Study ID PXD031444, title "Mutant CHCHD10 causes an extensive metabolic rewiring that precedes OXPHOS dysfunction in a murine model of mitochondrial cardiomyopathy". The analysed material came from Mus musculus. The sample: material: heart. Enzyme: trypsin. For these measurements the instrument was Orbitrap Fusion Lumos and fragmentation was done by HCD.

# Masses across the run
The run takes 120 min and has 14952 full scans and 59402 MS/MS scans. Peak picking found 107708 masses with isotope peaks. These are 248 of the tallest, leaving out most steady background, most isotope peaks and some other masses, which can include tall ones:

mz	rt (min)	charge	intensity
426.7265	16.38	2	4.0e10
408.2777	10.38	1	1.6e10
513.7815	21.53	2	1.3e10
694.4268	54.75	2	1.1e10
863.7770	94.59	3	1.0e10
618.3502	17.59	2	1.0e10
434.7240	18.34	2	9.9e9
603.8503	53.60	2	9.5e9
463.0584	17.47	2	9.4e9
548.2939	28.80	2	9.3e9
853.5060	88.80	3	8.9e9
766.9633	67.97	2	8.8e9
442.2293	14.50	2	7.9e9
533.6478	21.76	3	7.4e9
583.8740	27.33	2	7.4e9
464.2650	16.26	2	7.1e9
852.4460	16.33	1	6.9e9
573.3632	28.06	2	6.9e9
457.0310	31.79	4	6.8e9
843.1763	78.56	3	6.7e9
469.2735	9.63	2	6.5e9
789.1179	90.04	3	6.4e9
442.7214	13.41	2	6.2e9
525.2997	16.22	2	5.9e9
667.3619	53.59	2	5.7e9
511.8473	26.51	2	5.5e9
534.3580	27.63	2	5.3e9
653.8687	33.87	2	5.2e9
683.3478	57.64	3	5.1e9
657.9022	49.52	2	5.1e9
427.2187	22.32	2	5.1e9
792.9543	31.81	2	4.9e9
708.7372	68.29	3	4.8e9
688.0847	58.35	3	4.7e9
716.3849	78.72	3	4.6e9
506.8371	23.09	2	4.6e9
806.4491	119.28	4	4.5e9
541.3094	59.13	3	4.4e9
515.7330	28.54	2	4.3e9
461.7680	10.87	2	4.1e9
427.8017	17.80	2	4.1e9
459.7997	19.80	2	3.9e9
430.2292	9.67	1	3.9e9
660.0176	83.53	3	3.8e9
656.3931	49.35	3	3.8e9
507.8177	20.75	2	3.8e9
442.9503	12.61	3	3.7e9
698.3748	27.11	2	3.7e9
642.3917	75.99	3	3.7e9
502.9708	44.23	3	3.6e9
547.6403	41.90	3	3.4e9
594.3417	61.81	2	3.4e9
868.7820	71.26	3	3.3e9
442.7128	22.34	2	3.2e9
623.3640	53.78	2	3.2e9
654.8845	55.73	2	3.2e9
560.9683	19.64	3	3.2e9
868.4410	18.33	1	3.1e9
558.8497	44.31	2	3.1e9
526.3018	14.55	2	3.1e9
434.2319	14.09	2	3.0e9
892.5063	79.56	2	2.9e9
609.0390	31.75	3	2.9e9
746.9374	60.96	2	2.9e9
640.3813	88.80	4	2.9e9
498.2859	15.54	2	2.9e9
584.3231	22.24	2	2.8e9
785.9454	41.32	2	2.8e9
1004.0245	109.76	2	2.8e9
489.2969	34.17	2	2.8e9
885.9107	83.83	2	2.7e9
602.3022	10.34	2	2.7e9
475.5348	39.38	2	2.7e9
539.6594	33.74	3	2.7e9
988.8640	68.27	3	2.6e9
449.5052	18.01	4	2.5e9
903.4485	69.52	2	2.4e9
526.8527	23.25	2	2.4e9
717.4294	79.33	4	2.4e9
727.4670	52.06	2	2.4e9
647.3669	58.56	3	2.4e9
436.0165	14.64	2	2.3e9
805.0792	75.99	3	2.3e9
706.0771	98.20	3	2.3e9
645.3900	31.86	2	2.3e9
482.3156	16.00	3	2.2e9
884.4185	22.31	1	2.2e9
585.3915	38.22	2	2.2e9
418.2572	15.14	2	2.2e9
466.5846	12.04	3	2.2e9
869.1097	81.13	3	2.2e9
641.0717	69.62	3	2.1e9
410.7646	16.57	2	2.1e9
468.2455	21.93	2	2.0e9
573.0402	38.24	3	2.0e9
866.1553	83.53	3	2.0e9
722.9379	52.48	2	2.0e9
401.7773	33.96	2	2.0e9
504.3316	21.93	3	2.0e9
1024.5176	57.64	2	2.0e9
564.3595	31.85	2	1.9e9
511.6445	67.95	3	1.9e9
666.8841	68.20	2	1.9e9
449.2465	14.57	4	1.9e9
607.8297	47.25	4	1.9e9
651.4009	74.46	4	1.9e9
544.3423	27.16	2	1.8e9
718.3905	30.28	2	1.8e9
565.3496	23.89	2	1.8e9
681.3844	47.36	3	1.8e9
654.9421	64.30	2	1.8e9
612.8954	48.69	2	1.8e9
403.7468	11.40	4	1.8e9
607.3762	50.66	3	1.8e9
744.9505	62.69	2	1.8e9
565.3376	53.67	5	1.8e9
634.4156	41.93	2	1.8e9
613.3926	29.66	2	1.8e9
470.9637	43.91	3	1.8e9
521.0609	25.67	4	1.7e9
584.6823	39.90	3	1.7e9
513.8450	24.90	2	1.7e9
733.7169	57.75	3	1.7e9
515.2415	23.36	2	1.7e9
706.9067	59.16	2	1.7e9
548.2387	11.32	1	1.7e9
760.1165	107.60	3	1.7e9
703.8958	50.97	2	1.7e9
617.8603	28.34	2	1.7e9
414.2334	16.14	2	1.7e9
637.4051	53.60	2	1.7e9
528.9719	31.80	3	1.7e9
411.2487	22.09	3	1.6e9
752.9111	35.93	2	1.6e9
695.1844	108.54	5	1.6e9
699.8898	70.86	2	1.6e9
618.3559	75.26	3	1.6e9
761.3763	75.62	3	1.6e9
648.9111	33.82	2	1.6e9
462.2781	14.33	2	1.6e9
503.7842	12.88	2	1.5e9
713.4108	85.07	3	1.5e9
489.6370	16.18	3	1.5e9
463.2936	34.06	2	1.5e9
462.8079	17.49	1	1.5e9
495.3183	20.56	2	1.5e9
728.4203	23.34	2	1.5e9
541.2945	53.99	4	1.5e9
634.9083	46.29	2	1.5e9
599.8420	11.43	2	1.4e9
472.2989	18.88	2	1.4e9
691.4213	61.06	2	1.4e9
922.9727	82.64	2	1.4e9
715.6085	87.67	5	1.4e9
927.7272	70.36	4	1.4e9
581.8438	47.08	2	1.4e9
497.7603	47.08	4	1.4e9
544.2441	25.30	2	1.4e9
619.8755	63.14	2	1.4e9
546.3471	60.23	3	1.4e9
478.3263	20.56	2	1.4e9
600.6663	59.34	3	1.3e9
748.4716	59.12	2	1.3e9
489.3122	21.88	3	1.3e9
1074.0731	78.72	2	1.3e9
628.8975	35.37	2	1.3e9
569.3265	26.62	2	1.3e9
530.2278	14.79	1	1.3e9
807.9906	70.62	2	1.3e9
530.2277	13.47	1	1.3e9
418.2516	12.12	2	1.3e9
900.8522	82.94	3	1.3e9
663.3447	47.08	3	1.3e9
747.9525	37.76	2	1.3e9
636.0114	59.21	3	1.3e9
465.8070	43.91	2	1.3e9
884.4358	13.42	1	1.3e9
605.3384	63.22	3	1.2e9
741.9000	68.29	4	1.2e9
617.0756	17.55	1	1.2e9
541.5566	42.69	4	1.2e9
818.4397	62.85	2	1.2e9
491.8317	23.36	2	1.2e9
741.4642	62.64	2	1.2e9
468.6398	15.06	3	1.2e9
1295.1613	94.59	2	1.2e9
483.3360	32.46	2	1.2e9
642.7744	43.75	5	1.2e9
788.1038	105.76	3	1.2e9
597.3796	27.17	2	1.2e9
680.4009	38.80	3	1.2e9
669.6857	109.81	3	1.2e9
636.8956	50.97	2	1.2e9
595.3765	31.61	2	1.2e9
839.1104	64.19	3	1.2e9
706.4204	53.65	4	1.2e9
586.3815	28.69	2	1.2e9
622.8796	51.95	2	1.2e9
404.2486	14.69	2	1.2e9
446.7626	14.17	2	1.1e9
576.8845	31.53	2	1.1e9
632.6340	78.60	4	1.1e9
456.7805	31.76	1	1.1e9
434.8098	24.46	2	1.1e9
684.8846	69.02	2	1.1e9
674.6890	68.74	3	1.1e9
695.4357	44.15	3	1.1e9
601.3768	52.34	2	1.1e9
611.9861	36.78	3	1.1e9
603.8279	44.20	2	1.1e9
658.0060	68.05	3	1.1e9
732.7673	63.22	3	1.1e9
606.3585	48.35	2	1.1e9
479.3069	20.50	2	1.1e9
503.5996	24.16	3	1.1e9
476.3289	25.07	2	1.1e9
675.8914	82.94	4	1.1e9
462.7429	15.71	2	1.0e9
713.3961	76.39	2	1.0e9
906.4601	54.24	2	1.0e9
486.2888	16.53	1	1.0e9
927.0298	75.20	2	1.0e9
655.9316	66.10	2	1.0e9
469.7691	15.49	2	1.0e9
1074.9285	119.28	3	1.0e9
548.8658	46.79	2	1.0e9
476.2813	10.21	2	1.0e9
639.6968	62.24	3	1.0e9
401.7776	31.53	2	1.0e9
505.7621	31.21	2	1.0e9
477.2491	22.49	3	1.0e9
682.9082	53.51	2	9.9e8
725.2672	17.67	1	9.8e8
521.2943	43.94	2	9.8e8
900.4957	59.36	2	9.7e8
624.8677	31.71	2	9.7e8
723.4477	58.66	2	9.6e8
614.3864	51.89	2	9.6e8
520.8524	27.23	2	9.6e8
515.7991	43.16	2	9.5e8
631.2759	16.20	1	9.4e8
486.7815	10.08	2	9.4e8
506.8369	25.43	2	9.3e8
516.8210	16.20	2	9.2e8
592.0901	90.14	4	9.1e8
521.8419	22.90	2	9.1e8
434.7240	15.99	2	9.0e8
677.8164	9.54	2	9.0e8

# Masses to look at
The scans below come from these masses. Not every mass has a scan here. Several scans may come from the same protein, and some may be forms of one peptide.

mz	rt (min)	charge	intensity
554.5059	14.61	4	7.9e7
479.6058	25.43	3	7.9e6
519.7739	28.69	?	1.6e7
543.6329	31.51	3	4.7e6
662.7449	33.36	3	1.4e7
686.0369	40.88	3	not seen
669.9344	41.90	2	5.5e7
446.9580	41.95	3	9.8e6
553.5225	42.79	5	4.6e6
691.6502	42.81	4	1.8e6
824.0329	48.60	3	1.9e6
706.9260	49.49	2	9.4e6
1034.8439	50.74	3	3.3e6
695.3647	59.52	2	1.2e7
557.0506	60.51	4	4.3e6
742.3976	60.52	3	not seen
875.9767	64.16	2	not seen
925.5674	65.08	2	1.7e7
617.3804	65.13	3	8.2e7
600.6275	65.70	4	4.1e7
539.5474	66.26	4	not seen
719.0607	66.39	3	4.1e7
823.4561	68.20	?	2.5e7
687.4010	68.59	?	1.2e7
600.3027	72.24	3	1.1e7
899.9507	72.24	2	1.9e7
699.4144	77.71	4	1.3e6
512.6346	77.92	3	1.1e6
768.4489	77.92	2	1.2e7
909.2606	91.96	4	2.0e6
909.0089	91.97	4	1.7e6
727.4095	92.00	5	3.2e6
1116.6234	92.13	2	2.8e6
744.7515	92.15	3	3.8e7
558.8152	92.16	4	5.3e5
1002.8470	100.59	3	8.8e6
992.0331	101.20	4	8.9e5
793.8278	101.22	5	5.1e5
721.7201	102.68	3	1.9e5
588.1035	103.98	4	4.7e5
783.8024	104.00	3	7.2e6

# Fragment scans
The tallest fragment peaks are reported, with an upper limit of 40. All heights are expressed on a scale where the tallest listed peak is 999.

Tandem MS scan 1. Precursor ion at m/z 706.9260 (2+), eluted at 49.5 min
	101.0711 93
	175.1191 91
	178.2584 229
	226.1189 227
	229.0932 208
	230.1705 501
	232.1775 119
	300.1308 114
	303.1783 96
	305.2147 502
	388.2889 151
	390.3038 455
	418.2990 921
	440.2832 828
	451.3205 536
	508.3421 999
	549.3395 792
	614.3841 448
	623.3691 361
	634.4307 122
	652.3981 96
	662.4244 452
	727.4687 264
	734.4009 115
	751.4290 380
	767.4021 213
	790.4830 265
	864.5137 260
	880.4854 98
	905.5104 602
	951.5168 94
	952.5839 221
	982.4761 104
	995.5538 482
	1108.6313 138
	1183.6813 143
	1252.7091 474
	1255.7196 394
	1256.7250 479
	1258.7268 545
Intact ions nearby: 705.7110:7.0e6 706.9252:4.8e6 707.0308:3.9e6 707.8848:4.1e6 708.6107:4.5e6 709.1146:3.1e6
Interpretation: [+304.2071]-IMIQDGK[+304.2071]
Reliability: secure
Other possibilities: n/a
Matched peaks:
ion	m/z
y2	508.3421
b1	418.2990
b2	549.3395
b5	905.5104
y1	451.3205
cleaved tag	305.2147
y6	995.5538
a1	390.3038
b3	662.4244
y4	751.4290
y3	623.3691
b4	790.4830
y5	864.5137
a3	634.4307
y4-NH3	734.4009
imm Q	101.0711

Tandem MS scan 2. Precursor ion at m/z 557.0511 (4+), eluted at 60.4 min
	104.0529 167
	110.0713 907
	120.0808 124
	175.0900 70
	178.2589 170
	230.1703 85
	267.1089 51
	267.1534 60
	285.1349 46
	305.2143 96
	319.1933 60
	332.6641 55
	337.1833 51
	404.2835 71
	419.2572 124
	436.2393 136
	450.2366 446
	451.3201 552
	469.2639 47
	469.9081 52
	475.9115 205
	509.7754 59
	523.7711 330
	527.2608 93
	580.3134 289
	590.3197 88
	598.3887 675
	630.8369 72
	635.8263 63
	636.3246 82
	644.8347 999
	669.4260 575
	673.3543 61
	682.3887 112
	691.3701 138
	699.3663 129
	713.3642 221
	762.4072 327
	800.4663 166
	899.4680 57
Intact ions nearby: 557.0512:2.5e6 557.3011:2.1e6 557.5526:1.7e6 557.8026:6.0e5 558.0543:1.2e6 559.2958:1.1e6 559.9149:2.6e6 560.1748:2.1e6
Interpretation: [+304.2071]-NNGTAHFLEHMAFK[+304.2071]
Reliability: secure
Other possibilities: n/a
Matched peaks:
ion	m/z
b9++	644.8347
imm H	110.0713
y2	598.3887
y3	669.4260
y1	451.3201
b6++	450.2366
b7++	523.7711
b5	762.4072
b8++	580.3134
b10++	713.3642
b10+++	475.9115
imm M	104.0529
y4	800.4663
b4	691.3701
b1	419.2572
imm F	120.0808
cleaved tag	305.2143
internal-HFLE	527.2608
b3	590.3197
b9-NH3++	636.3246
b9-H2O++	635.8263
b4-H2O	673.3543
b6	899.4680
internal-EH	267.1089
y5++	469.2639
internal-HF	285.1349

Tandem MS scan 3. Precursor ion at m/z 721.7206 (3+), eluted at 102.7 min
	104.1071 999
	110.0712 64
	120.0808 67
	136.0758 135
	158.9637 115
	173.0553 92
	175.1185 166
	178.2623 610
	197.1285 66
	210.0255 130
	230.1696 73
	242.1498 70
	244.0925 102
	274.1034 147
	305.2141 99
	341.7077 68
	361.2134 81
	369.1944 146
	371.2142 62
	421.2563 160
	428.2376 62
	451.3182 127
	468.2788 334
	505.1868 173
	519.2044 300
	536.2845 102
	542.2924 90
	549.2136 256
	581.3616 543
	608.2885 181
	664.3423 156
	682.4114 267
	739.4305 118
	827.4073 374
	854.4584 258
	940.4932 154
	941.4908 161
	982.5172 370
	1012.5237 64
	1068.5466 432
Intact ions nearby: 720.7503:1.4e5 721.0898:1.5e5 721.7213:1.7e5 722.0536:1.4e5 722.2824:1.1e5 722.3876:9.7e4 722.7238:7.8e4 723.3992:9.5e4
Interpretation: [+304.2071]-YITGDQLGALYQDFVR
Reliability: secure
Other possibilities: n/a
Matched peaks:
ion	m/z
b2	581.3616
y9	1068.5466
y6	827.4073
b6	982.5172
b1	468.2788
b3	682.4114
b5	854.4584
y1	175.1185
y7 13C	941.4908
y3	421.2563
y5	664.3423
y7	940.4932
internal-TGD	274.1034
imm Y	136.0758
b4	739.4305
internal-DQ	244.0925
y4	536.2845
cleaved tag	305.2141
internal-GD	173.0553
internal-QL	242.1498
imm F	120.0808

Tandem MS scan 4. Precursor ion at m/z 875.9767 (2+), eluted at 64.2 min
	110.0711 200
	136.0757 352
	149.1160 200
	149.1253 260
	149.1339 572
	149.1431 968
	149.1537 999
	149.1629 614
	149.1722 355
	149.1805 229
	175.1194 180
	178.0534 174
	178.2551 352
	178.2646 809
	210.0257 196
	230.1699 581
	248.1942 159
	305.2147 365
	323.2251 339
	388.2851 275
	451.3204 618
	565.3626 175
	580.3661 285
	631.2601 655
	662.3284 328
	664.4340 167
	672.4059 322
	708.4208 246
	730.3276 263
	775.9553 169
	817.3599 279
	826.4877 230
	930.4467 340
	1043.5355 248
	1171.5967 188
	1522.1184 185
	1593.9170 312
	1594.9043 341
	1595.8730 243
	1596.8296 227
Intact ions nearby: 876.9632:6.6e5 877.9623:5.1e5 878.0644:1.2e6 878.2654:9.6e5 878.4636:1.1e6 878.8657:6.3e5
Interpretation: unknown

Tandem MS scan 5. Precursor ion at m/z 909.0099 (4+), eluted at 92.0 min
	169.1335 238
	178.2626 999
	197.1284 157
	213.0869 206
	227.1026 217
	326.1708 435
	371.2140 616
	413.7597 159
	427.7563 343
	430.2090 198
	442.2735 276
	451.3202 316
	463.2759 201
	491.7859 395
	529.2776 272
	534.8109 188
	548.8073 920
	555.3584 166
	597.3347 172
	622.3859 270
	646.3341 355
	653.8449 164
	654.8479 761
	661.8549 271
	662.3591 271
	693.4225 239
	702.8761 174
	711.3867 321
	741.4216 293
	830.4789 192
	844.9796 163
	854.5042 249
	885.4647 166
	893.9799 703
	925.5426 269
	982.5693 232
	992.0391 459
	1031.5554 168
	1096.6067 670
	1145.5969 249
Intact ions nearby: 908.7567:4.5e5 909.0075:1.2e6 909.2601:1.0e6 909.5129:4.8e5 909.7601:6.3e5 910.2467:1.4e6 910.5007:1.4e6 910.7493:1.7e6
Interpretation: [+304.2071]-HIAQLAGNSDLILPVPAFNVINGGSHAGNK[+304.2071]
Reliability: probable
Other possibilities: n/a
Matched peaks:
ion	m/z
y15++	893.9799
y19-NH3++	1096.6067
y17++	992.0391
y1	451.3202
b1	442.2735
internal-PAFNV	529.2776
y3	622.3859
y9	1145.5969
y4	693.4225
internal-PAFN	430.2090
y5	830.4789
y8	1031.5554
b2	555.3584
y15-NH3++	885.4647

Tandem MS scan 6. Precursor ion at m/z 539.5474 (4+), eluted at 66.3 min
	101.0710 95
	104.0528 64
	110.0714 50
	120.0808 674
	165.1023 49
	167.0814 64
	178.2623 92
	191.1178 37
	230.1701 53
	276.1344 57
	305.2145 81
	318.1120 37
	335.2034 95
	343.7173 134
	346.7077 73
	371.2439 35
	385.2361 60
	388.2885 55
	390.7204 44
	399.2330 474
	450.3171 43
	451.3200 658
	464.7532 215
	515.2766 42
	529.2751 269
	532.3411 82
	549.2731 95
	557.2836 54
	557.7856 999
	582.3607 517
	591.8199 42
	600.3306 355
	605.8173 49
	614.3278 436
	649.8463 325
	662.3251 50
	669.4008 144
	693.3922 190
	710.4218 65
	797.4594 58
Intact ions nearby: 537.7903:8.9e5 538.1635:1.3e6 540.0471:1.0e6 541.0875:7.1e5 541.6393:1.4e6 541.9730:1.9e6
Interpretation: [+304.2071]-LNHQMEGLAFQMK[+304.2071]
Reliability: secure
Other possibilities: n/a
Matched peaks:
ion	m/z
b7++	557.7856
imm F	120.0808
y1	451.3200
y2	582.3607
b4++	399.2330
b8++	614.3278
b9++	649.8463
b6++	529.2751
b5++	464.7532
y3-NH3	693.3922
b3	669.4008
b3++	335.2034
imm Q	101.0710
b7-NH3++	549.2731
b2	532.3411
cleaved tag	305.2145
y3	710.4218
imm M	104.0528
b4	797.4594
internal-FQ	276.1344
imm H	110.0714
b8-NH3++	605.8173
b4-NH3++	390.7204
internal-MEG	318.1120

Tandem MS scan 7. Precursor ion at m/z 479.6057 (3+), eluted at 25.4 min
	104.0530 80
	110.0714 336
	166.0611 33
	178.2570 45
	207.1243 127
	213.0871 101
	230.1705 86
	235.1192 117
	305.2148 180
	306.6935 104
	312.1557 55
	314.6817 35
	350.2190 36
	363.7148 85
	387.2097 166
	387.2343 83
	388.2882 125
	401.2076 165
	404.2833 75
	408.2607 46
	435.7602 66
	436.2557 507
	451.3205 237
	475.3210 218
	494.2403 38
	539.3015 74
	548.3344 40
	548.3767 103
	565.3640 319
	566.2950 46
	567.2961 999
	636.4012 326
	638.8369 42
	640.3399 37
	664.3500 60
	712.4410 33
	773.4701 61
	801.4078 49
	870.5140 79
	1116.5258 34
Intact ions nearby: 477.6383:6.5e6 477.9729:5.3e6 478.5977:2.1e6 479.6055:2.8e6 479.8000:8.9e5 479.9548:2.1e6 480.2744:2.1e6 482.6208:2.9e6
Interpretation: [+304.2071]-MMPHANK[+304.2071]
Reliability: secure
Other possibilities: n/a
Matched peaks:
ion	m/z
b2	567.2961
b1	436.2557
imm H	110.0714
y3	636.4012
y2	565.3640
y1	451.3205
cleaved tag	305.2148
b4++	401.2076
internal-PH-CO	207.1243
internal-PH	235.1192
y4++	387.2343
imm M	104.0530
y5	870.5140
a2	539.3015
y5++	435.7602
b3	664.3500
b4	801.4078
a1	408.2607
y2-NH3	548.3344

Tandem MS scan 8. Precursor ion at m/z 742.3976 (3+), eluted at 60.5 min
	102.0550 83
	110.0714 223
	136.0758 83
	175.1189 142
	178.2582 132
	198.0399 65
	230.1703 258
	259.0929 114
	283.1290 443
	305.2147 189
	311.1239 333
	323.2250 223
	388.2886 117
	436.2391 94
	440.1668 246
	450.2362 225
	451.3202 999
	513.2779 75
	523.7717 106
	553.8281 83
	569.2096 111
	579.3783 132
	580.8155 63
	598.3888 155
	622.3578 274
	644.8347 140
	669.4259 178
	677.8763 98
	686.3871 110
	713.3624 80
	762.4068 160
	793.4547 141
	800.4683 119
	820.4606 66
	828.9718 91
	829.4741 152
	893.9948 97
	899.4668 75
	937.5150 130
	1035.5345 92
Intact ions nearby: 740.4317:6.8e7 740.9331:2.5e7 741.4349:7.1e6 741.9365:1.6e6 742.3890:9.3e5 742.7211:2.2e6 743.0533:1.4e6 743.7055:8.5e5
Same neutral mass as scan 2, in a different charge state and at about the same time. Shared peaks include scan 2's b6++, b7++, b9++, b10++, y1, y2, y3 and y4.
Interpretation: [+304.2071]-NNGTAHFLEHMAFK[+304.2071]
Reliability: secure
Other possibilities: n/a
Matched peaks:
ion	m/z
y1	451.3202
b6++	450.2362
imm H	110.0714
cleaved tag	305.2147
y3	669.4259
b5	762.4068
y2	598.3888
b9++	644.8347
y4	800.4683
b7++	523.7717
imm E	102.0550
b10++	713.3624
b6	899.4668

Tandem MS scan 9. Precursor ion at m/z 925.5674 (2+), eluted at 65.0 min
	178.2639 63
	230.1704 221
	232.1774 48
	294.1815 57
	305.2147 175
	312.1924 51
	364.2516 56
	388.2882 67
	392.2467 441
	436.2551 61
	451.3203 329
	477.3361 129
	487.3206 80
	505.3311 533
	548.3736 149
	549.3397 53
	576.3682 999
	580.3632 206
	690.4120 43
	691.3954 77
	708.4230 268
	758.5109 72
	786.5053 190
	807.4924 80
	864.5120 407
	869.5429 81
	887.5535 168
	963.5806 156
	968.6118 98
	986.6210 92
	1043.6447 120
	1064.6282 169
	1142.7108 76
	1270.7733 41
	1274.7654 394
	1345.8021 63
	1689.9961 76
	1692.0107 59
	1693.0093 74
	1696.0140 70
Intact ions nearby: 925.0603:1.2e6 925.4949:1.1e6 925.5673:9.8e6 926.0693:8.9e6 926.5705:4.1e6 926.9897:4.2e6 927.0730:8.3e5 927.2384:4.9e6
Interpretation: [+304.2071]-SLAPLTVGVQEK[+304.2071]
Reliability: secure
Other possibilities: n/a
Matched peaks:
ion	m/z
b3	576.3682
b2	505.3311
b1	392.2467
y5	864.5120
y9	1274.7654
y1	451.3203
y3	708.4230
y2	580.3632
b5	786.5053
cleaved tag	305.2147
y7	1064.6282
b6	887.5535
y6	963.5806
a3	548.3736
a2	477.3361
b8	1043.6447
b7-H2O	968.6118
b7	986.6210
b6-H2O	869.5429
b2-H2O	487.3206
y4	807.4924
y3-NH3	691.3954
b9	1142.7108
a5	758.5109
y10	1345.8021
internal-PLT-H2O	294.1815
a1	364.2516
internal-PLT	312.1924
y3-H2O	690.4120
b10	1270.7733

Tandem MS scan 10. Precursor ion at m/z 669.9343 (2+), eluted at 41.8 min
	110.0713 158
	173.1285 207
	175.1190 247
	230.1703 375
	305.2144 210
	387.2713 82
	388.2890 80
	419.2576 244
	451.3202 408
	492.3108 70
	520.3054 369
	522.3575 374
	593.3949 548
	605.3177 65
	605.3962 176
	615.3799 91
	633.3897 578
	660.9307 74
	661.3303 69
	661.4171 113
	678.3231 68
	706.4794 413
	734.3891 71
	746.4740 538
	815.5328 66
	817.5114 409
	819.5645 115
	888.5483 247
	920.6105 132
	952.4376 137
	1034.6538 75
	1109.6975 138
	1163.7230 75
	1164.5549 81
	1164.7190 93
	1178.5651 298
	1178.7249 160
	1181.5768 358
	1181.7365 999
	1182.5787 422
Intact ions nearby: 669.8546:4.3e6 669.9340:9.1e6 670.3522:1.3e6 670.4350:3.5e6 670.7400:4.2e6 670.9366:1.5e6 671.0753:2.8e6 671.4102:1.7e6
Interpretation: [+304.2071]-NTIIAAK[+304.2071]
Reliability: probable
Other possibilities: n/a
Matched peaks:
ion	m/z
b3	633.3897
y3	593.3949
b4	746.4740
y4	706.4794
b5	817.5114
y1	451.3202
y2	522.3575
b2	520.3054
b6	888.5483
b1	419.2576
cleaved tag	305.2144
a3	605.3962
y6	920.6105
y5	819.5645
prec-NH3++	661.4171
b3-H2O	615.3799
prec-H2O++	660.9307
a2	492.3108

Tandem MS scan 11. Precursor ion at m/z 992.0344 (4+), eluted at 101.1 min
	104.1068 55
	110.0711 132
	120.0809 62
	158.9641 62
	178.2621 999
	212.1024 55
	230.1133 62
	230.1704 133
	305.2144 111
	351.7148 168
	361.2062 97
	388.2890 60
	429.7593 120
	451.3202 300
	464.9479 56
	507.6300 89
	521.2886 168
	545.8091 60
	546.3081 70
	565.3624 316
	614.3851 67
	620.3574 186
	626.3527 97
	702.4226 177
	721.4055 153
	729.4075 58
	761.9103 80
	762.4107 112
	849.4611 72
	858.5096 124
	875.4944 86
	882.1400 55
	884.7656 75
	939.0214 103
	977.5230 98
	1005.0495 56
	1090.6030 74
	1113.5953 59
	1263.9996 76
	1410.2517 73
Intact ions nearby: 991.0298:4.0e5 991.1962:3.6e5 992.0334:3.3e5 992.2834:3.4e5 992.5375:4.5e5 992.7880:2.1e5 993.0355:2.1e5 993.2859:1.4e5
Interpretation: [+304.2071]-TDVTQQLSTLFQDK[+304.2071]LGDASTYADGVHNK[+304.2071]
Reliability: probable
Other possibilities: n/a
Matched peaks:
ion	m/z
y2	565.3624
y1	451.3202
b3	620.3574
y3	702.4226
y3++	351.7148
b2	521.2886
b4	721.4055
imm H	110.0711
y5	858.5096
y5++	429.7593
cleaved tag	305.2144
b6	977.5230
b7	1090.6030
b5	849.4611
imm F	120.0809
internal-TQ	230.1133
internal-TQ-H2O	212.1024

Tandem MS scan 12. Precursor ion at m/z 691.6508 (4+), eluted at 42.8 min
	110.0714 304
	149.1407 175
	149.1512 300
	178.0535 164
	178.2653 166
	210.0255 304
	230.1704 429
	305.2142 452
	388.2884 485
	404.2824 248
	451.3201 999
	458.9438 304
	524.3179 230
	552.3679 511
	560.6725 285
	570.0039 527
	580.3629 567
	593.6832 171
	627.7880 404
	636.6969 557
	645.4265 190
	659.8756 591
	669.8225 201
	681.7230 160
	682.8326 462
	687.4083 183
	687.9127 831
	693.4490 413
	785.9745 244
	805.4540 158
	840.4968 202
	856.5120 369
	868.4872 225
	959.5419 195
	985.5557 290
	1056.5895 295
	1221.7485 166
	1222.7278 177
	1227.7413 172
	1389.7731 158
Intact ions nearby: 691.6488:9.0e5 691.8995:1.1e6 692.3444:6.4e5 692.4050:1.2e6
Interpretation: [+304.2071]-VLQC[+57.0215]HK[+304.2071]PVHAEYLEK[+304.2071]
Reliability: secure
Other possibilities: n/a
Matched peaks:
ion	m/z
y1	451.3201
b6++	687.9127
y2	580.3629
b11+++	636.6969
b9+++	570.0039
cleaved tag	305.2142
y3	693.4490
y4	856.5120
imm H	110.0714
b6+++	458.9438
y6	1056.5895
y5	985.5557
b1	404.2824
b8++	785.9745
b8+++	524.3179
b3	645.4265
b10+++	593.6832
b4	805.4540
y9	1389.7731

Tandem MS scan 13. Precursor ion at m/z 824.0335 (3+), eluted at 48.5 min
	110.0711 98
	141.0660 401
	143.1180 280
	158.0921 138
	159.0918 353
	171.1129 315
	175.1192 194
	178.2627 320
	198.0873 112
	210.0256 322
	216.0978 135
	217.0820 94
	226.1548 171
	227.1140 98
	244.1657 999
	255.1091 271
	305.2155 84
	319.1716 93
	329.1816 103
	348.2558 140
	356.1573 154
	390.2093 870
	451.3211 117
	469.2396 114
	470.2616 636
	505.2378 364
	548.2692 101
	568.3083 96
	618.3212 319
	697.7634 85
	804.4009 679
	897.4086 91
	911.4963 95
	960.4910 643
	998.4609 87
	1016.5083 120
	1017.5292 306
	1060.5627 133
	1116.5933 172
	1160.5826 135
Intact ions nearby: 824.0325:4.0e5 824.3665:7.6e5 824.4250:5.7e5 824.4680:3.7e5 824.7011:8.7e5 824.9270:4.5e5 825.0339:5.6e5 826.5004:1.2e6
Interpretation: unassigned

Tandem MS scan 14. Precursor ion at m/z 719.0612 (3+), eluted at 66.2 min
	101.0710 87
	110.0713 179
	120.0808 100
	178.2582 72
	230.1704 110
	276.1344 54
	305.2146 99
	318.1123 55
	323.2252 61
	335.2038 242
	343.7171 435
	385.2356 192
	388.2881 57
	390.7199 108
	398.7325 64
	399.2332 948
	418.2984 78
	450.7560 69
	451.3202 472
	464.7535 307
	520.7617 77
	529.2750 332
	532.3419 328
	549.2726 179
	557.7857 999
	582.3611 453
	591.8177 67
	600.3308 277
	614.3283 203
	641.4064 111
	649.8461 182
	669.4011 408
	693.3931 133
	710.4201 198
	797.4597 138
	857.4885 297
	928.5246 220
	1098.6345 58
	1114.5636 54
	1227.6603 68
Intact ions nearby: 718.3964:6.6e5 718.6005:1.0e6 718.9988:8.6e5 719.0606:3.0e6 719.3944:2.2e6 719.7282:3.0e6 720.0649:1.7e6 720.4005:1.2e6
The same neutral mass as scan 6, at another charge and at about the same time. Recurring here: that scan's b5++, b6++, b7++, b8++, b9++, y1, y2 and y3.
Interpretation: [+304.2071]-LNHQMEGLAFQMK[+304.2071]
Reliability: secure
Other possibilities: n/a
Matched peaks:
ion	m/z
b7++	557.7857
b4++	399.2332
y1	451.3202
y2	582.3611
b3	669.4011
b6++	529.2750
b2	532.3419
b5++	464.7535
y4	857.4885
b3++	335.2038
y5	928.5246
b8++	614.3283
y3	710.4201
b9++	649.8461
b7-NH3++	549.2726
imm H	110.0713
b4	797.4597
y3-NH3	693.3931
a3	641.4064
b4-NH3++	390.7199
imm F	120.0808
cleaved tag	305.2146
imm Q	101.0710
b1	418.2984
b6-NH3++	520.7617
y7	1098.6345
internal-MEG	318.1123
b7	1114.5636
internal-FQ	276.1344

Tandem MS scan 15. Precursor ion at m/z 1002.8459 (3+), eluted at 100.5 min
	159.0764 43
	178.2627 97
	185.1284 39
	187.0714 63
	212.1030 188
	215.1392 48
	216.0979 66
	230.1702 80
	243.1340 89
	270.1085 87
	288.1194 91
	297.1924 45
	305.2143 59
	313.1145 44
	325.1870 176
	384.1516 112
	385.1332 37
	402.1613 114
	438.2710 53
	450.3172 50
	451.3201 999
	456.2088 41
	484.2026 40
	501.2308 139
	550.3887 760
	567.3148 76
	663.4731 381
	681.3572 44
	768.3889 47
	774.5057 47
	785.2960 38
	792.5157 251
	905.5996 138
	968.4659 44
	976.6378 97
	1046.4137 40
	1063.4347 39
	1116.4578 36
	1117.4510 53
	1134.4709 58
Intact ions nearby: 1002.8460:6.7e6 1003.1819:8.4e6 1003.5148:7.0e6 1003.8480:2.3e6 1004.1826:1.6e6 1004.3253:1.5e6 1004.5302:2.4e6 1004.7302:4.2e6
Interpretation: DATNVGDEGGFAPNILENSEALELVK[+304.2071]
Reliability: probable
Other possibilities: n/a
Matched peaks:
ion	m/z
y1	451.3201
y2	550.3887
y3	663.4731
y4	792.5157
internal-PN	212.1030
internal-PNI	325.1870
b5	501.2308
y5	905.5996
b4	402.1613
b4-H2O	384.1516
y6	976.6378
b3	288.1194
internal-LE	243.1340
b3-H2O	270.1085
internal-PNILE	567.3148
internal-TN	216.0979
b2	187.0714
cleaved tag	305.2143
b12	1134.4709
internal-PNIL	438.2710
b12-NH3	1117.4510
internal-LE-CO	215.1392
y4-H2O	774.5057
internal-PNILEN	681.3572
a2	159.0764
b11-NH3	1046.4137
b5-NH3	484.2026
internal-AL	185.1284
b11	1063.4347
b8-NH3	785.2960
b4-NH3	385.1332
b12-H2O	1116.4578

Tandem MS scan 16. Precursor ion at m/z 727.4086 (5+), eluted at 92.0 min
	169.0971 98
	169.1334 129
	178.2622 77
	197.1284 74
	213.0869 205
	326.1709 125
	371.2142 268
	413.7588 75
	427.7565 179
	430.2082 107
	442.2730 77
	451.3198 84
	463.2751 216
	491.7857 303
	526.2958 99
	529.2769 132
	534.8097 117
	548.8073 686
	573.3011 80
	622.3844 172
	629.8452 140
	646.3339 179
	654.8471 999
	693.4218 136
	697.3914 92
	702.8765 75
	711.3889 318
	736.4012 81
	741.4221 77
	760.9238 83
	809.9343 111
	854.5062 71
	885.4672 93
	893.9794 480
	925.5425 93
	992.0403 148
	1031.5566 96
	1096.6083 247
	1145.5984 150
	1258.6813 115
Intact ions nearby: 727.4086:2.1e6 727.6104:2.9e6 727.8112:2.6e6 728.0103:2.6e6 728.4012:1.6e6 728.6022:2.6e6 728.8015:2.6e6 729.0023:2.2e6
Same neutral mass as scan 5, in a different charge state and at about the same time. The peaks in common include that scan's b1, y1, y3, y4, y8, y9, y15++ and y17++.
Interpretation: [+304.2071]-HIAQLAGNSDLILPVPAFNVINGGSHAGNK[+304.2071]
Reliability: probable
Other possibilities: n/a
Matched peaks:
ion	m/z
y15++	893.9794
y19-NH3++	1096.6083
y3	622.3844
y9	1145.5984
y17++	992.0403
y10++	629.8452
y4	693.4218
internal-PAFNV	529.2769
y10	1258.6813
y13++	809.9343
internal-PAFN	430.2082
y8	1031.5566
y15-NH3++	885.4672
y1	451.3198
b12-NH3++	760.9238
y12++	736.4012
y9++	573.3011
b1	442.2730

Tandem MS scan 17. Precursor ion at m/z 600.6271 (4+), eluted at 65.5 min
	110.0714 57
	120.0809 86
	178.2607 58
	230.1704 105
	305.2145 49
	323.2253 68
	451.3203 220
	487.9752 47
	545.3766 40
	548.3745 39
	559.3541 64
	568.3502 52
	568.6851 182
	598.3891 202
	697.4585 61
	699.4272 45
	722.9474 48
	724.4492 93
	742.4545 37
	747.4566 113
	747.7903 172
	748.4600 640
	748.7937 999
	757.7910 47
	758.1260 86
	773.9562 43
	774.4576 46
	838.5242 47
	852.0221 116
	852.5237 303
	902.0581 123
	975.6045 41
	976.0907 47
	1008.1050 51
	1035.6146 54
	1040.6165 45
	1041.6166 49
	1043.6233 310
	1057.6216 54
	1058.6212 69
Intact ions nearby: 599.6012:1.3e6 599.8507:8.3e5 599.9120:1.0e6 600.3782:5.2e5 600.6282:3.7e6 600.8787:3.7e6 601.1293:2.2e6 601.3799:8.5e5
Interpretation: [+304.2071]-K[+304.2071]VLRPEELEVFK[+304.2071]
Reliability: probable
Other possibilities: n/a
Matched peaks:
ion	m/z
y1	451.3203
y2	598.3891
b9++	852.0221
imm F	120.0809
y3	697.4585
b9+++	568.3502
cleaved tag	305.2145

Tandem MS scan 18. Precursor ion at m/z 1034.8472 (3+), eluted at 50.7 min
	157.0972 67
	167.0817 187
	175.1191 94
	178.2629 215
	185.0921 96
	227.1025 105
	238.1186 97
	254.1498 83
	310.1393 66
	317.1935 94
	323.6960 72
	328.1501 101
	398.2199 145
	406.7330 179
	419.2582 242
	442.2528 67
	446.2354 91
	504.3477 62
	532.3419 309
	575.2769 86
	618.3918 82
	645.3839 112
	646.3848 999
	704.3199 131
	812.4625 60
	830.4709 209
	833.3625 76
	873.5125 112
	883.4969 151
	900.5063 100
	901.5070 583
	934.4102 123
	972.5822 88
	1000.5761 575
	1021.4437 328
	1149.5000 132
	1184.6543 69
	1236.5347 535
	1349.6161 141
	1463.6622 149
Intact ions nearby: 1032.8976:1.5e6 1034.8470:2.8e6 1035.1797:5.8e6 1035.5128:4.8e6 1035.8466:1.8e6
Interpretation: [+304.2071]-NLNPSAVPSPETQNLSQSTEEEEAAR
Reliability: secure
Other possibilities: n/a
Matched peaks:
ion	m/z
b3	646.3848
b6	901.5070
b7	1000.5761
y11	1236.5347
y9	1021.4437
b2	532.3419
b1	419.2582
b5	830.4709
internal-PS-H2O	167.0817
b6-H2O	883.4969
y13	1463.6622
y12	1349.6161
y10	1149.5000
y6	704.3199
y8	934.4102
a6	873.5125
internal-PE	227.1025
internal-PET	328.1501
internal-PS	185.0921
y3	317.1935
y1	175.1191
y4	446.2354
a7	972.5822
y5	575.2769
a3	618.3918
y7	833.3625
b9	1184.6543
internal-PS-CO	157.0972
internal-PET-H2O	310.1393
a2	504.3477
b5-H2O	812.4625

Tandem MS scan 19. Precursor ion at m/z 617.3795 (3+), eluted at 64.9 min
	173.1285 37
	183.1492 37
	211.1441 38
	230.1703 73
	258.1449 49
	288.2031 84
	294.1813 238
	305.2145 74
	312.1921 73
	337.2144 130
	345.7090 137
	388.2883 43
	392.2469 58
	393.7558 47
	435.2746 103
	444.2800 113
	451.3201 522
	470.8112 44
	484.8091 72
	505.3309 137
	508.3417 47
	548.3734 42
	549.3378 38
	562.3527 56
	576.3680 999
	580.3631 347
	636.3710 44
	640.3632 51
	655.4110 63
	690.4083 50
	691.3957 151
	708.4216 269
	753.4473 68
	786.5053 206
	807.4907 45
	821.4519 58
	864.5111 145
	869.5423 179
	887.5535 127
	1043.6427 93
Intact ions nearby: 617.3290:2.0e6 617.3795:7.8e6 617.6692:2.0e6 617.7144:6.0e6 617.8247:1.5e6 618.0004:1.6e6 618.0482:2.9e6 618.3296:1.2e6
The same neutral mass as scan 9, at another charge and at about the same time. The peaks in common include that scan's b5, b6, b8, y1, y2, y3, y4 and y5.
Interpretation: [+304.2071]-SLAPLTVGVQEK[+304.2071]
Reliability: secure
Other possibilities: n/a
Matched peaks:
ion	m/z
b3	576.3680
y1	451.3201
y2	580.3631
y3	708.4216
internal-PLT-H2O	294.1813
b5	786.5053
b6-H2O	869.5423
y3-NH3	691.3957
y5	864.5111
y3-H2O++	345.7090
b2	505.3309
b6	887.5535
b8	1043.6427
cleaved tag	305.2145
internal-PLT	312.1921
b4-H2O	655.4110
b1	392.2469
y2-H2O	562.3527
y3-H2O	690.4083
internal-TVG	258.1449
y4	807.4907
a3	548.3734
internal-PL	211.1441
internal-PL-CO	183.1492

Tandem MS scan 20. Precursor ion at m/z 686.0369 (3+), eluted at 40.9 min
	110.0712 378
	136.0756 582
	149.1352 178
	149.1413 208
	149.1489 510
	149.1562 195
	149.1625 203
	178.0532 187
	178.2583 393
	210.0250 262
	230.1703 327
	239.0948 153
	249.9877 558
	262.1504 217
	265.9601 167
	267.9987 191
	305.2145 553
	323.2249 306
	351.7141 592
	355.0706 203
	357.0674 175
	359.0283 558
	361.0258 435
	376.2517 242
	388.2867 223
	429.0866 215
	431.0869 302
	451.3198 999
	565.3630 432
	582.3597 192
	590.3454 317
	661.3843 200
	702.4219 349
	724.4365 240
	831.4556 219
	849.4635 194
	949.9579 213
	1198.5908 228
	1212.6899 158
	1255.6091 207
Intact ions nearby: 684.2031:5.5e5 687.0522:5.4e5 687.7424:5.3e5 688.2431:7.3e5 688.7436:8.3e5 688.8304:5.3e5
Compared with scan 11, this peptide measures about 1909.02 Da lighter. Shared peaks include scan 11's y1, y2, y3 and y3++.
Interpretation: [+304.2071]-LGDASTYADGVHNK[+304.2071]
Reliability: secure
Other possibilities: n/a
Matched peaks:
ion	m/z
y1	451.3198
y3++	351.7141
imm Y	136.0756
cleaved tag	305.2145
y2	565.3630
imm H	110.0712
y3	702.4219
b3	590.3454
b9	1198.5908
b6-H2O	831.4556
b10	1255.6091
b4	661.3843
b6	849.4635

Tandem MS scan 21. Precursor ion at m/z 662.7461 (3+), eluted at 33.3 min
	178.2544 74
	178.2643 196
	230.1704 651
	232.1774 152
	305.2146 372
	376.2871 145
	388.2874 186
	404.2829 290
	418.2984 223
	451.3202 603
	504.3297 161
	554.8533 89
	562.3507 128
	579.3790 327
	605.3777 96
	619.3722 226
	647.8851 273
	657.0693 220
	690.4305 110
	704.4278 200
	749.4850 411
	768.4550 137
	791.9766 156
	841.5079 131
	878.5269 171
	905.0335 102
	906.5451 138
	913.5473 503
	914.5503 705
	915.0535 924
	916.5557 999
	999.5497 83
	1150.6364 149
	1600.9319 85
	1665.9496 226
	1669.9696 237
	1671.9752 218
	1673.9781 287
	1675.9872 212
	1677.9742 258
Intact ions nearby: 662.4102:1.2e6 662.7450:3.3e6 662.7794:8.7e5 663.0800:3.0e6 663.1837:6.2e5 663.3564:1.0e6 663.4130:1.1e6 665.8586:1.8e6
Interpretation: [+304.2071]-VK[+304.2071]GNTEGLQK[+304.2071]
Reliability: secure
Other possibilities: n/a
Matched peaks:
ion	m/z
y1	451.3202
y4	749.4850
cleaved tag	305.2146
y2	579.3790
b1	404.2829
b7++	647.8851
b6++	619.3722
prec-NH3+++	657.0693
b8++	704.4278
y5	878.5269
b4++	504.3297
y9++	791.9766
y8	1150.6364
a1	376.2871
b9++	768.4550
y2-NH3	562.3507
b5++	554.8533

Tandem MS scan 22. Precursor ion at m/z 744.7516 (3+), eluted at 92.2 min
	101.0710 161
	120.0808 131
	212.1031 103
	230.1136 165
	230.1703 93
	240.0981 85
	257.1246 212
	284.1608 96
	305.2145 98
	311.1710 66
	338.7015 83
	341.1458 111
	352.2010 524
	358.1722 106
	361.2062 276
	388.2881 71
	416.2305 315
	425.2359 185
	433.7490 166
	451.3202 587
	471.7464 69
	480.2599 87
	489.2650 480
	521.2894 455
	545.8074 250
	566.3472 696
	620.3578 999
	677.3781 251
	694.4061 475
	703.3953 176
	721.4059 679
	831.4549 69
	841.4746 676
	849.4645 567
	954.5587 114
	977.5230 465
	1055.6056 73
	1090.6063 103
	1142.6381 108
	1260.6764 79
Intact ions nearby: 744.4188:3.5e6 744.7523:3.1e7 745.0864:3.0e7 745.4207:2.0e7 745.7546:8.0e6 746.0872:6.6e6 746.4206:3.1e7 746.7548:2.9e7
Compared with scan 11, the neutral mass is about 1732.88 Da lighter. Shared peaks include that scan's b2, b3, b4, b5, b6, b7 and y1.
Interpretation: [+304.2071]-TDVTQQLSTLFQDK[+304.2071]
Reliability: secure
Other possibilities: n/a
Matched peaks:
ion	m/z
b3	620.3578
y2	566.3472
b4	721.4059
y4	841.4746
y1	451.3202
b5	849.4645
y3	694.4061
b6	977.5230
b2	521.2894
y3-NH3	677.3781
internal-QQ	257.1246
b4-H2O	703.3953
internal-TQ	230.1136
imm Q	101.0710
imm F	120.0808
y5	954.5587
y7	1142.6381
internal-TQQ	358.1722
internal-TQ-H2O	212.1031
b7	1090.6063
cleaved tag	305.2145
y3-H2O++	338.7015
b9-H2O	1260.6764
y6	1055.6056
b5-H2O	831.4549

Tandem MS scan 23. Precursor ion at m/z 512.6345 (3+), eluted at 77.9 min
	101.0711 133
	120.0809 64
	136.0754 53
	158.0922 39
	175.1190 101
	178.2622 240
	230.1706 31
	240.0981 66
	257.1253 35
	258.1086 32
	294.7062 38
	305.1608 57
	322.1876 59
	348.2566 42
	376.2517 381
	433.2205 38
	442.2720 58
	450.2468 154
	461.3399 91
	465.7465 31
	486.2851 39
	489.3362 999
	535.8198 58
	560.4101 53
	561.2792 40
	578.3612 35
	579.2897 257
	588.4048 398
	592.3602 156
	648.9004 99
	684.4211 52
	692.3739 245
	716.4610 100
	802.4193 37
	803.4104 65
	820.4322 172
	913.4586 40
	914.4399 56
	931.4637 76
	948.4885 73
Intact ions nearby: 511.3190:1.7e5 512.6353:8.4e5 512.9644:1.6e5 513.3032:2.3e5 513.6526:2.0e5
Interpretation: [+304.2071]-ALVQQLEQFR
Reliability: secure
Other possibilities: n/a
Matched peaks:
ion	m/z
b2	489.3362
b3	588.4048
b1	376.2517
y4	579.2897
y5	692.3739
y6	820.4322
y3	450.2468
imm Q	101.0711
y1	175.1190
b4	716.4610
a2	461.3399
y7-NH3	931.4637
y7	948.4885
internal-EQ-H2O	240.0981
y6-NH3	803.4104
imm F	120.0809
y2	322.1876
y2-NH3	305.1608
a3	560.4101
a1	348.2566
y4-H2O	561.2792
y1-NH3	158.0922
y3-NH3	433.2205
y6-H2O	802.4193
internal-QQ	257.1253
internal-EQ	258.1086
y7-H2O++	465.7465

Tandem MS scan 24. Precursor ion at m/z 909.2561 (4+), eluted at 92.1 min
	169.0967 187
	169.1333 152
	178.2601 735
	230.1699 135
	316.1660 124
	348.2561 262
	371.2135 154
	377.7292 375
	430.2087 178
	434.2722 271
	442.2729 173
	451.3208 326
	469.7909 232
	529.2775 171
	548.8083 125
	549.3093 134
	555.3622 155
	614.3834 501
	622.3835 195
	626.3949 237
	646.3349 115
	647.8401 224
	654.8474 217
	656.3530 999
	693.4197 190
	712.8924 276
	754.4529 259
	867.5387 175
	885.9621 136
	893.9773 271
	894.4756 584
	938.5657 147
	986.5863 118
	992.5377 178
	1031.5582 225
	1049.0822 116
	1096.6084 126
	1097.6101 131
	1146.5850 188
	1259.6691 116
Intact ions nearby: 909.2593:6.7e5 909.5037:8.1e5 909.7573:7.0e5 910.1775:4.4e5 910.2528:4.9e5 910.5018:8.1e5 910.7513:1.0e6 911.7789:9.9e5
Relative to scan 5, this peptide measures about 0.98 Da heavier. The peaks in common include that scan's b1, b2, y1, y3, y4 and y8. Moved by the same mass, divided by the ion's charge: that scan's y9 to 1146.5850, y15++ to 894.4756, y17++ to 992.5377.
Interpretation: [+304.2071]-HIAQLAGNSDLILPVPAFNVIN[+0.9840]GGSHAGNK[+304.2071]
Reliability: secure
Other possibilities: n/a
Matched peaks:
ion	m/z
b10++	656.3530
y15++	894.4756
b4++	377.7292
y1	451.3208
b11++	712.8924
b5++	434.2722
b4	754.4529
b3	626.3949
b6++	469.7909
y8	1031.5582
b10-NH3++	647.8401
y3	622.3835
y4	693.4197
y9	1146.5850
internal-PA	169.0967
internal-PAFN	430.2087
y17++	992.5377
b5	867.5387
b1	442.2729
internal-PAFNV	529.2775
b2	555.3622
b6	938.5657
y15-NH3++	885.9621
y19-H2O++	1096.6084
internal-PAF	316.1660
y10	1259.6691
y18++	1049.0822

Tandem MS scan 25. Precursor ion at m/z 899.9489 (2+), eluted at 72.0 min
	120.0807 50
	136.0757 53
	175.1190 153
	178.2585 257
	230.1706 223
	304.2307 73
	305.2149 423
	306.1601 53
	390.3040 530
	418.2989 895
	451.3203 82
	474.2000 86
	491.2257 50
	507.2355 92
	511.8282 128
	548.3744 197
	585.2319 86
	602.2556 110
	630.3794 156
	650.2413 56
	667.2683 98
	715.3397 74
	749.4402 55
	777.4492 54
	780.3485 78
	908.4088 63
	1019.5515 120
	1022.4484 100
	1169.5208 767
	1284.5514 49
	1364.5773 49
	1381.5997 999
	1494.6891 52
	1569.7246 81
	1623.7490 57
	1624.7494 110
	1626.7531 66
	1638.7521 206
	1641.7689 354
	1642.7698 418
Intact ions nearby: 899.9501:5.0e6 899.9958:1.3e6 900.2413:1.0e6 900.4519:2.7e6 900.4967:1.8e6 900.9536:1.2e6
Interpretation: [+304.2071]-LPDFNQIC[+57.0215]SNMR
Reliability: secure
Other possibilities: n/a
Matched peaks:
ion	m/z
y11	1381.5997
b1	418.2989
y9	1169.5208
a1	390.3040
cleaved tag	305.2149
b3	630.3794
y1	175.1190
b6	1019.5515
internal-PDFNQ	602.2556
y8	1022.4484
y5	667.2683
y4	507.2355
internal-PDFN	474.2000
y6	780.3485
internal-PDFNQI	715.3397
y7	908.4088
y5-NH3	650.2413
b4	777.4492
y2	306.1601
imm F	120.0807
y10	1284.5514
y11-NH3	1364.5773

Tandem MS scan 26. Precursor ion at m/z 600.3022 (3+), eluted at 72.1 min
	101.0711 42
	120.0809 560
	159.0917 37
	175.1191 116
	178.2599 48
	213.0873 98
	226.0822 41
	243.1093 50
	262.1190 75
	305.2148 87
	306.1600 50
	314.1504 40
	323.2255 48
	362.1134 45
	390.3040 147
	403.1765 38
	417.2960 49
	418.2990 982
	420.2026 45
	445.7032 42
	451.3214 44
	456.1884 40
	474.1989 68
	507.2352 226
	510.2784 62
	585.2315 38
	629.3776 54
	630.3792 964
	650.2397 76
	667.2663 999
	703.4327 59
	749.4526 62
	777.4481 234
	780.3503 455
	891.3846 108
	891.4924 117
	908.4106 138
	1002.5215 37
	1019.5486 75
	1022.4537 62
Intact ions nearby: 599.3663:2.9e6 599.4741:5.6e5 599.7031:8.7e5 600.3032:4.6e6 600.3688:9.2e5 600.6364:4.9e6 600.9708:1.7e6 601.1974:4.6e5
The same neutral mass as scan 25, at another charge and at about the same time. The peaks in common include that scan's b6, y1, y2, y4, y5, y6, y7 and y8.
Interpretation: [+304.2071]-LPDFNQIC[+57.0215]SNMR
Reliability: secure
Other possibilities: n/a
Matched peaks:
ion	m/z
y5	667.2663
b1	418.2990
b3	630.3792
imm F	120.0809
y6	780.3503
b4	777.4481
y4	507.2352
a1	390.3040
y7	908.4106
b5	891.4924
y1	175.1191
y7-NH3	891.3846
internal-PD	213.0873
cleaved tag	305.2148
y5-NH3	650.2397
b6	1019.5486
internal-FN	262.1190
internal-PDFN	474.1989
a4	749.4526
y8	1022.4537
y2	306.1600
internal-NQ	243.1093
y3	420.2026
internal-C[+57.0215]SN	362.1134
y7-H2O++	445.7032
imm Q	101.0711
y3-NH3	403.1765
b6-NH3	1002.5215

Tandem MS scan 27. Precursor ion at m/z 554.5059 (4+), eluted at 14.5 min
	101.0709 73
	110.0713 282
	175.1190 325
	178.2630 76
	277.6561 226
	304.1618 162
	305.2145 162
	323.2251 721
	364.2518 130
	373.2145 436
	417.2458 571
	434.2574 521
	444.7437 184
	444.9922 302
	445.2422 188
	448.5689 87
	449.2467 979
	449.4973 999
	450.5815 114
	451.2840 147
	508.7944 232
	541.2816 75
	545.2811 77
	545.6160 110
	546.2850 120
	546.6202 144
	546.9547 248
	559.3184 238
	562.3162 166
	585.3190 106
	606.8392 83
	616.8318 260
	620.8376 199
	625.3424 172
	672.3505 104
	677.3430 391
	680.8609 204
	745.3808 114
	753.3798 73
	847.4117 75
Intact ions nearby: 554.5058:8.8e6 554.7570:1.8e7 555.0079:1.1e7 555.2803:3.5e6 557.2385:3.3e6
Interpretation: no confident match

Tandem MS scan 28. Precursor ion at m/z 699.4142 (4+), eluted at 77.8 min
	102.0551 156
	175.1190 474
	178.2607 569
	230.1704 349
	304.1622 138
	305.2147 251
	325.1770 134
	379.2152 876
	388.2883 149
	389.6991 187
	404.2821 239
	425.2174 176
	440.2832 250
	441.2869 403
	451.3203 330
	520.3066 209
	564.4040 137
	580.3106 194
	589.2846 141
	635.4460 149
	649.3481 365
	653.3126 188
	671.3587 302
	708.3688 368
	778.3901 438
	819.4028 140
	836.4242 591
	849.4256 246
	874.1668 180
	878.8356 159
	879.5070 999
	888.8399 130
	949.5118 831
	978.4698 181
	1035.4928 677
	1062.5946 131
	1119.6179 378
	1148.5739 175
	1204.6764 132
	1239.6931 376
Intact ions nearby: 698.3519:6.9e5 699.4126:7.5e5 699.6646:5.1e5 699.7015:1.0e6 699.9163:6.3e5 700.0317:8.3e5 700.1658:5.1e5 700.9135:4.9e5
Interpretation: [+304.2071]-VITEEEK[+304.2071]NFK[+304.2071]AFASLR
Reliability: uncertain
Other possibilities: n/a
Matched peaks:
ion	m/z
y1	175.1190
cleaved tag	305.2147
b1	404.2821
b15+++	874.1668
imm E	102.0551

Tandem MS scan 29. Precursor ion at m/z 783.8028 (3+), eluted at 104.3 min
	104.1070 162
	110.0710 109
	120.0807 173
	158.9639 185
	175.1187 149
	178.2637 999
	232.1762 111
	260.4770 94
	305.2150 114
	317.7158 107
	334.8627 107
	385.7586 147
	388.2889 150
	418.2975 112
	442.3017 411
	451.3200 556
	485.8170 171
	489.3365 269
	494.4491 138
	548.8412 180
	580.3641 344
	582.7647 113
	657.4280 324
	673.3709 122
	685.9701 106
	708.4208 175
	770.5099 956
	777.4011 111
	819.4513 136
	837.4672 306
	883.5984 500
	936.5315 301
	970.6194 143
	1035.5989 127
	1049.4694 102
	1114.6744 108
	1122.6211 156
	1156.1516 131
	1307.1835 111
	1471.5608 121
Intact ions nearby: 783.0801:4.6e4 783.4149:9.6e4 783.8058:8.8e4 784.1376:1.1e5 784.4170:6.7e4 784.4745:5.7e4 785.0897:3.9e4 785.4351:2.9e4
Interpretation: [+304.2071]-IAPALISSGISVVEQEK[+304.2071]
Reliability: secure
Other possibilities: n/a
Matched peaks:
ion	m/z
b5	770.5099
y1	451.3200
b6	883.5984
y2	580.3641
b4	657.4280
y4	837.4672
y5	936.5315
b2	489.3365
y3	708.4208
y7	1122.6211
b7	970.6194
y4-H2O	819.4513
y6	1035.5989
cleaved tag	305.2150
b1	418.2975
b9	1114.6744

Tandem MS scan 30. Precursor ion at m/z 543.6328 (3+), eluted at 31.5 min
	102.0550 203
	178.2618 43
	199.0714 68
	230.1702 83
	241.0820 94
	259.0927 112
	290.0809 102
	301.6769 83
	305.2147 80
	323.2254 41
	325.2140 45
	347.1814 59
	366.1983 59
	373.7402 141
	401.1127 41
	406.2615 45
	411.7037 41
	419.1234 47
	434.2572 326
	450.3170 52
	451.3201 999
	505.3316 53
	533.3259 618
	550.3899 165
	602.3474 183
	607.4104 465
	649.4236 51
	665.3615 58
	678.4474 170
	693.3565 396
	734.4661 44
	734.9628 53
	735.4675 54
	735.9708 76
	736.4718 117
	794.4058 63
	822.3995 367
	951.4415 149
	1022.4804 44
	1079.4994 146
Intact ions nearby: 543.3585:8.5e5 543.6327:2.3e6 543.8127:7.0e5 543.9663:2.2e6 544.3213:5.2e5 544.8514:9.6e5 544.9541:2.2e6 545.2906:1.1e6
Interpretation: [+304.2071]-EVC[+57.0215]EEAGVK[+304.2071]
Reliability: secure
Other possibilities: n/a
Matched peaks:
ion	m/z
y1	451.3201
b2	533.3259
y3	607.4104
b3	693.3565
b4	822.3995
b1	434.2572
imm E	102.0550
y4	678.4474
y2	550.3899
b5	951.4415
b7	1079.4994
internal-EE	259.0927
internal-C[+57.0215]E	290.0809
internal-EE-H2O	241.0820
cleaved tag	305.2147
a4	794.4058
a3	665.3615
a2	505.3316
internal-C[+57.0215]EE	419.1234
a1	406.2615
b6	1022.4804
internal-C[+57.0215]EE-H2O	401.1127

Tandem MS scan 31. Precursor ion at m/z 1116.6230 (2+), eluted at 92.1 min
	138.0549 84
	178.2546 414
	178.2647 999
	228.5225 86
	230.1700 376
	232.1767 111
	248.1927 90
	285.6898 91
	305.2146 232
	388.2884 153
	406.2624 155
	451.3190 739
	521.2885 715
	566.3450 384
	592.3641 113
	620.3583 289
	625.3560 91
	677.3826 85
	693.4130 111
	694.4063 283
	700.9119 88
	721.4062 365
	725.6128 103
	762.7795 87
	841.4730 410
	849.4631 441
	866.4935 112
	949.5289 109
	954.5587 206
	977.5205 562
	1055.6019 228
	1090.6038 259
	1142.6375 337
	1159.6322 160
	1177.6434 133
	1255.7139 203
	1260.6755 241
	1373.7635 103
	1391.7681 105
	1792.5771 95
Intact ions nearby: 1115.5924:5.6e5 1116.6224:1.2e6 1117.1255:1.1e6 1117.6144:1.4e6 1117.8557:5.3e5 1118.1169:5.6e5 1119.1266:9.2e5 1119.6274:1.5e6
Same neutral mass as scan 22, at another charge and at about the same time. Recurring here: that scan's b7, y1, y2, y3, y4, y5, y6 and y7.
Interpretation: [+304.2071]-TDVTQQLSTLFQDK[+304.2071]
Reliability: secure
Other possibilities: n/a
Matched peaks:
ion	m/z
y1	451.3190
b2	521.2885
b6	977.5205
b5	849.4631
y4	841.4730
y2	566.3450
b4	721.4062
y7	1142.6375
b3	620.3583
y3	694.4063
b7	1090.6038
b9-H2O	1260.6755
cleaved tag	305.2146
y6	1055.6019
y5	954.5587
y8	1255.7139
b8-H2O	1159.6322
b1	406.2624
b8	1177.6434
a3	592.3641
a4	693.4130
a6	949.5289
b10	1391.7681
b10-H2O	1373.7635
y3-NH3	677.3826

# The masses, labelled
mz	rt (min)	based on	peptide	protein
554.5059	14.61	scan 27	unknown	-
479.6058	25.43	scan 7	[+304.2071]-MMPHANK[+304.2071]	Apoa4
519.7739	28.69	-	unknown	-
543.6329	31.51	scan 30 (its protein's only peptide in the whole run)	[+304.2071]-EVC[+57.0215]EEAGVK[+304.2071]	Small ribosomal subunit protein eS10 (A0A3B2W864) (rests on one peptide)
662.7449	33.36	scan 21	[+304.2071]-VK[+304.2071]GNTEGLQK[+304.2071]	Apoa4
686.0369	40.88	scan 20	[+304.2071]-LGDASTYADGVHNK[+304.2071]	Apoa4
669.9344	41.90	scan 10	[+304.2071]-NTIIAAK[+304.2071]	Mthfd2 (or a close relative)
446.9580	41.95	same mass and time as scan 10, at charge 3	[+304.2071]-NTIIAAK[+304.2071]	Mthfd2 (or a close relative)
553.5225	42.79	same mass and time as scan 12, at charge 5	[+304.2071]-VLQC[+57.0215]HK[+304.2071]PVHAEYLEK[+304.2071]	Nudt4 (or a close relative)
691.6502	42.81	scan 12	[+304.2071]-VLQC[+57.0215]HK[+304.2071]PVHAEYLEK[+304.2071]	Nudt4 (or a close relative)
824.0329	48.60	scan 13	unknown	-
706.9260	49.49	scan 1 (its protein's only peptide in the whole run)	[+304.2071]-IMIQDGK[+304.2071]	Asb2 (rests on one peptide)
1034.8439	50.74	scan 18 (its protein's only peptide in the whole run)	[+304.2071]-NLNPSAVPSPETQNLSQSTEEEEAAR	Cd300lg (rests on one peptide)
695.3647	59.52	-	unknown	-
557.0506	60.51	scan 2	[+304.2071]-NNGTAHFLEHMAFK[+304.2071]	Pmpcb
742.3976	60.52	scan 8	[+304.2071]-NNGTAHFLEHMAFK[+304.2071]	Pmpcb
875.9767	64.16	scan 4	unknown	-
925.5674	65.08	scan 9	[+304.2071]-SLAPLTVGVQEK[+304.2071]	Apoa4
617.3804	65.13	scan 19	[+304.2071]-SLAPLTVGVQEK[+304.2071]	Apoa4
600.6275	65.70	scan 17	[+304.2071]-K[+304.2071]VLRPEELEVFK[+304.2071]	Mthfd2
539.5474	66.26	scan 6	[+304.2071]-LNHQMEGLAFQMK[+304.2071]	Apoa4
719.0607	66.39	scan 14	[+304.2071]-LNHQMEGLAFQMK[+304.2071]	Apoa4
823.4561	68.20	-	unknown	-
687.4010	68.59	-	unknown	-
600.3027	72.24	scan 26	[+304.2071]-LPDFNQIC[+57.0215]SNMR	Pmpcb
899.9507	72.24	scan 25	[+304.2071]-LPDFNQIC[+57.0215]SNMR	Pmpcb
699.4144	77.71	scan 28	[+304.2071]-VITEEEK[+304.2071]NFK[+304.2071]AFASLR (uncertain)	Rpl13, if the peptide is right
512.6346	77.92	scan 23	[+304.2071]-ALVQQLEQFR	Apoa4
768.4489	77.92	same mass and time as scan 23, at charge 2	[+304.2071]-ALVQQLEQFR	Apoa4
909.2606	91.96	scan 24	[+304.2071]-HIAQLAGNSDLILPVPAFNVIN[+0.9840]GGSHAGNK[+304.2071]	Eno2
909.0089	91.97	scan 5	[+304.2071]-HIAQLAGNSDLILPVPAFNVINGGSHAGNK[+304.2071]	Eno2
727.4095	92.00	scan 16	[+304.2071]-HIAQLAGNSDLILPVPAFNVINGGSHAGNK[+304.2071]	Eno2
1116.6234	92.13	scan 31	[+304.2071]-TDVTQQLSTLFQDK[+304.2071]	Apoa4
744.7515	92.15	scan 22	[+304.2071]-TDVTQQLSTLFQDK[+304.2071]	Apoa4
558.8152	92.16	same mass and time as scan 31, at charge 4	[+304.2071]-TDVTQQLSTLFQDK[+304.2071]	Apoa4
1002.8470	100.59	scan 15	DATNVGDEGGFAPNILENSEALELVK[+304.2071]	Eno2
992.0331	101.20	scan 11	[+304.2071]-TDVTQQLSTLFQDK[+304.2071]LGDASTYADGVHNK[+304.2071]	Apoa4
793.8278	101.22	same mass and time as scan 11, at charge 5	[+304.2071]-TDVTQQLSTLFQDK[+304.2071]LGDASTYADGVHNK[+304.2071]	Apoa4
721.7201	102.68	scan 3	[+304.2071]-YITGDQLGALYQDFVR	Eno2
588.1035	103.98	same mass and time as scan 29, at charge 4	[+304.2071]-IAPALISSGISVVEQEK[+304.2071]	Eno2
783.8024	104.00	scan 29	[+304.2071]-IAPALISSGISVVEQEK[+304.2071]	Eno2

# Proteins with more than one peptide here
- Scans 2, 8, 25 and 26: 2 peptides of Mitochondrial-processing peptidase subunit beta (Pmpcb, Q9CXT8). These scans cover residues 96-109 and 474-485 of its 489 residues.
- Scans 3, 5, 15, 16, 24 and 29: 4 peptides of Gamma-enolase (Eno2, P17183). These scans cover residues 73-89, 133-162, 203-228 and 270-285 of its 434 residues.
- Scans 6, 7, 9, 11, 14, 19, 20, 21, 22, 23 and 31: 8 peptides of Apolipoprotein A-IV (Apoa4, P06728). These scans cover residues 52-79, 113-119, 222-246, 278-287 and 317-326 of its 395 residues.
- Scans 10 and 17: 2 peptides of Bifunctional methylenetetrahydrofolate dehydrogenase/cyclohydrolase, mitochondrial (Mthfd2, P18155). These scans cover residues 323-341 of its 350 residues. 1 of the peptides could also come from a close relative.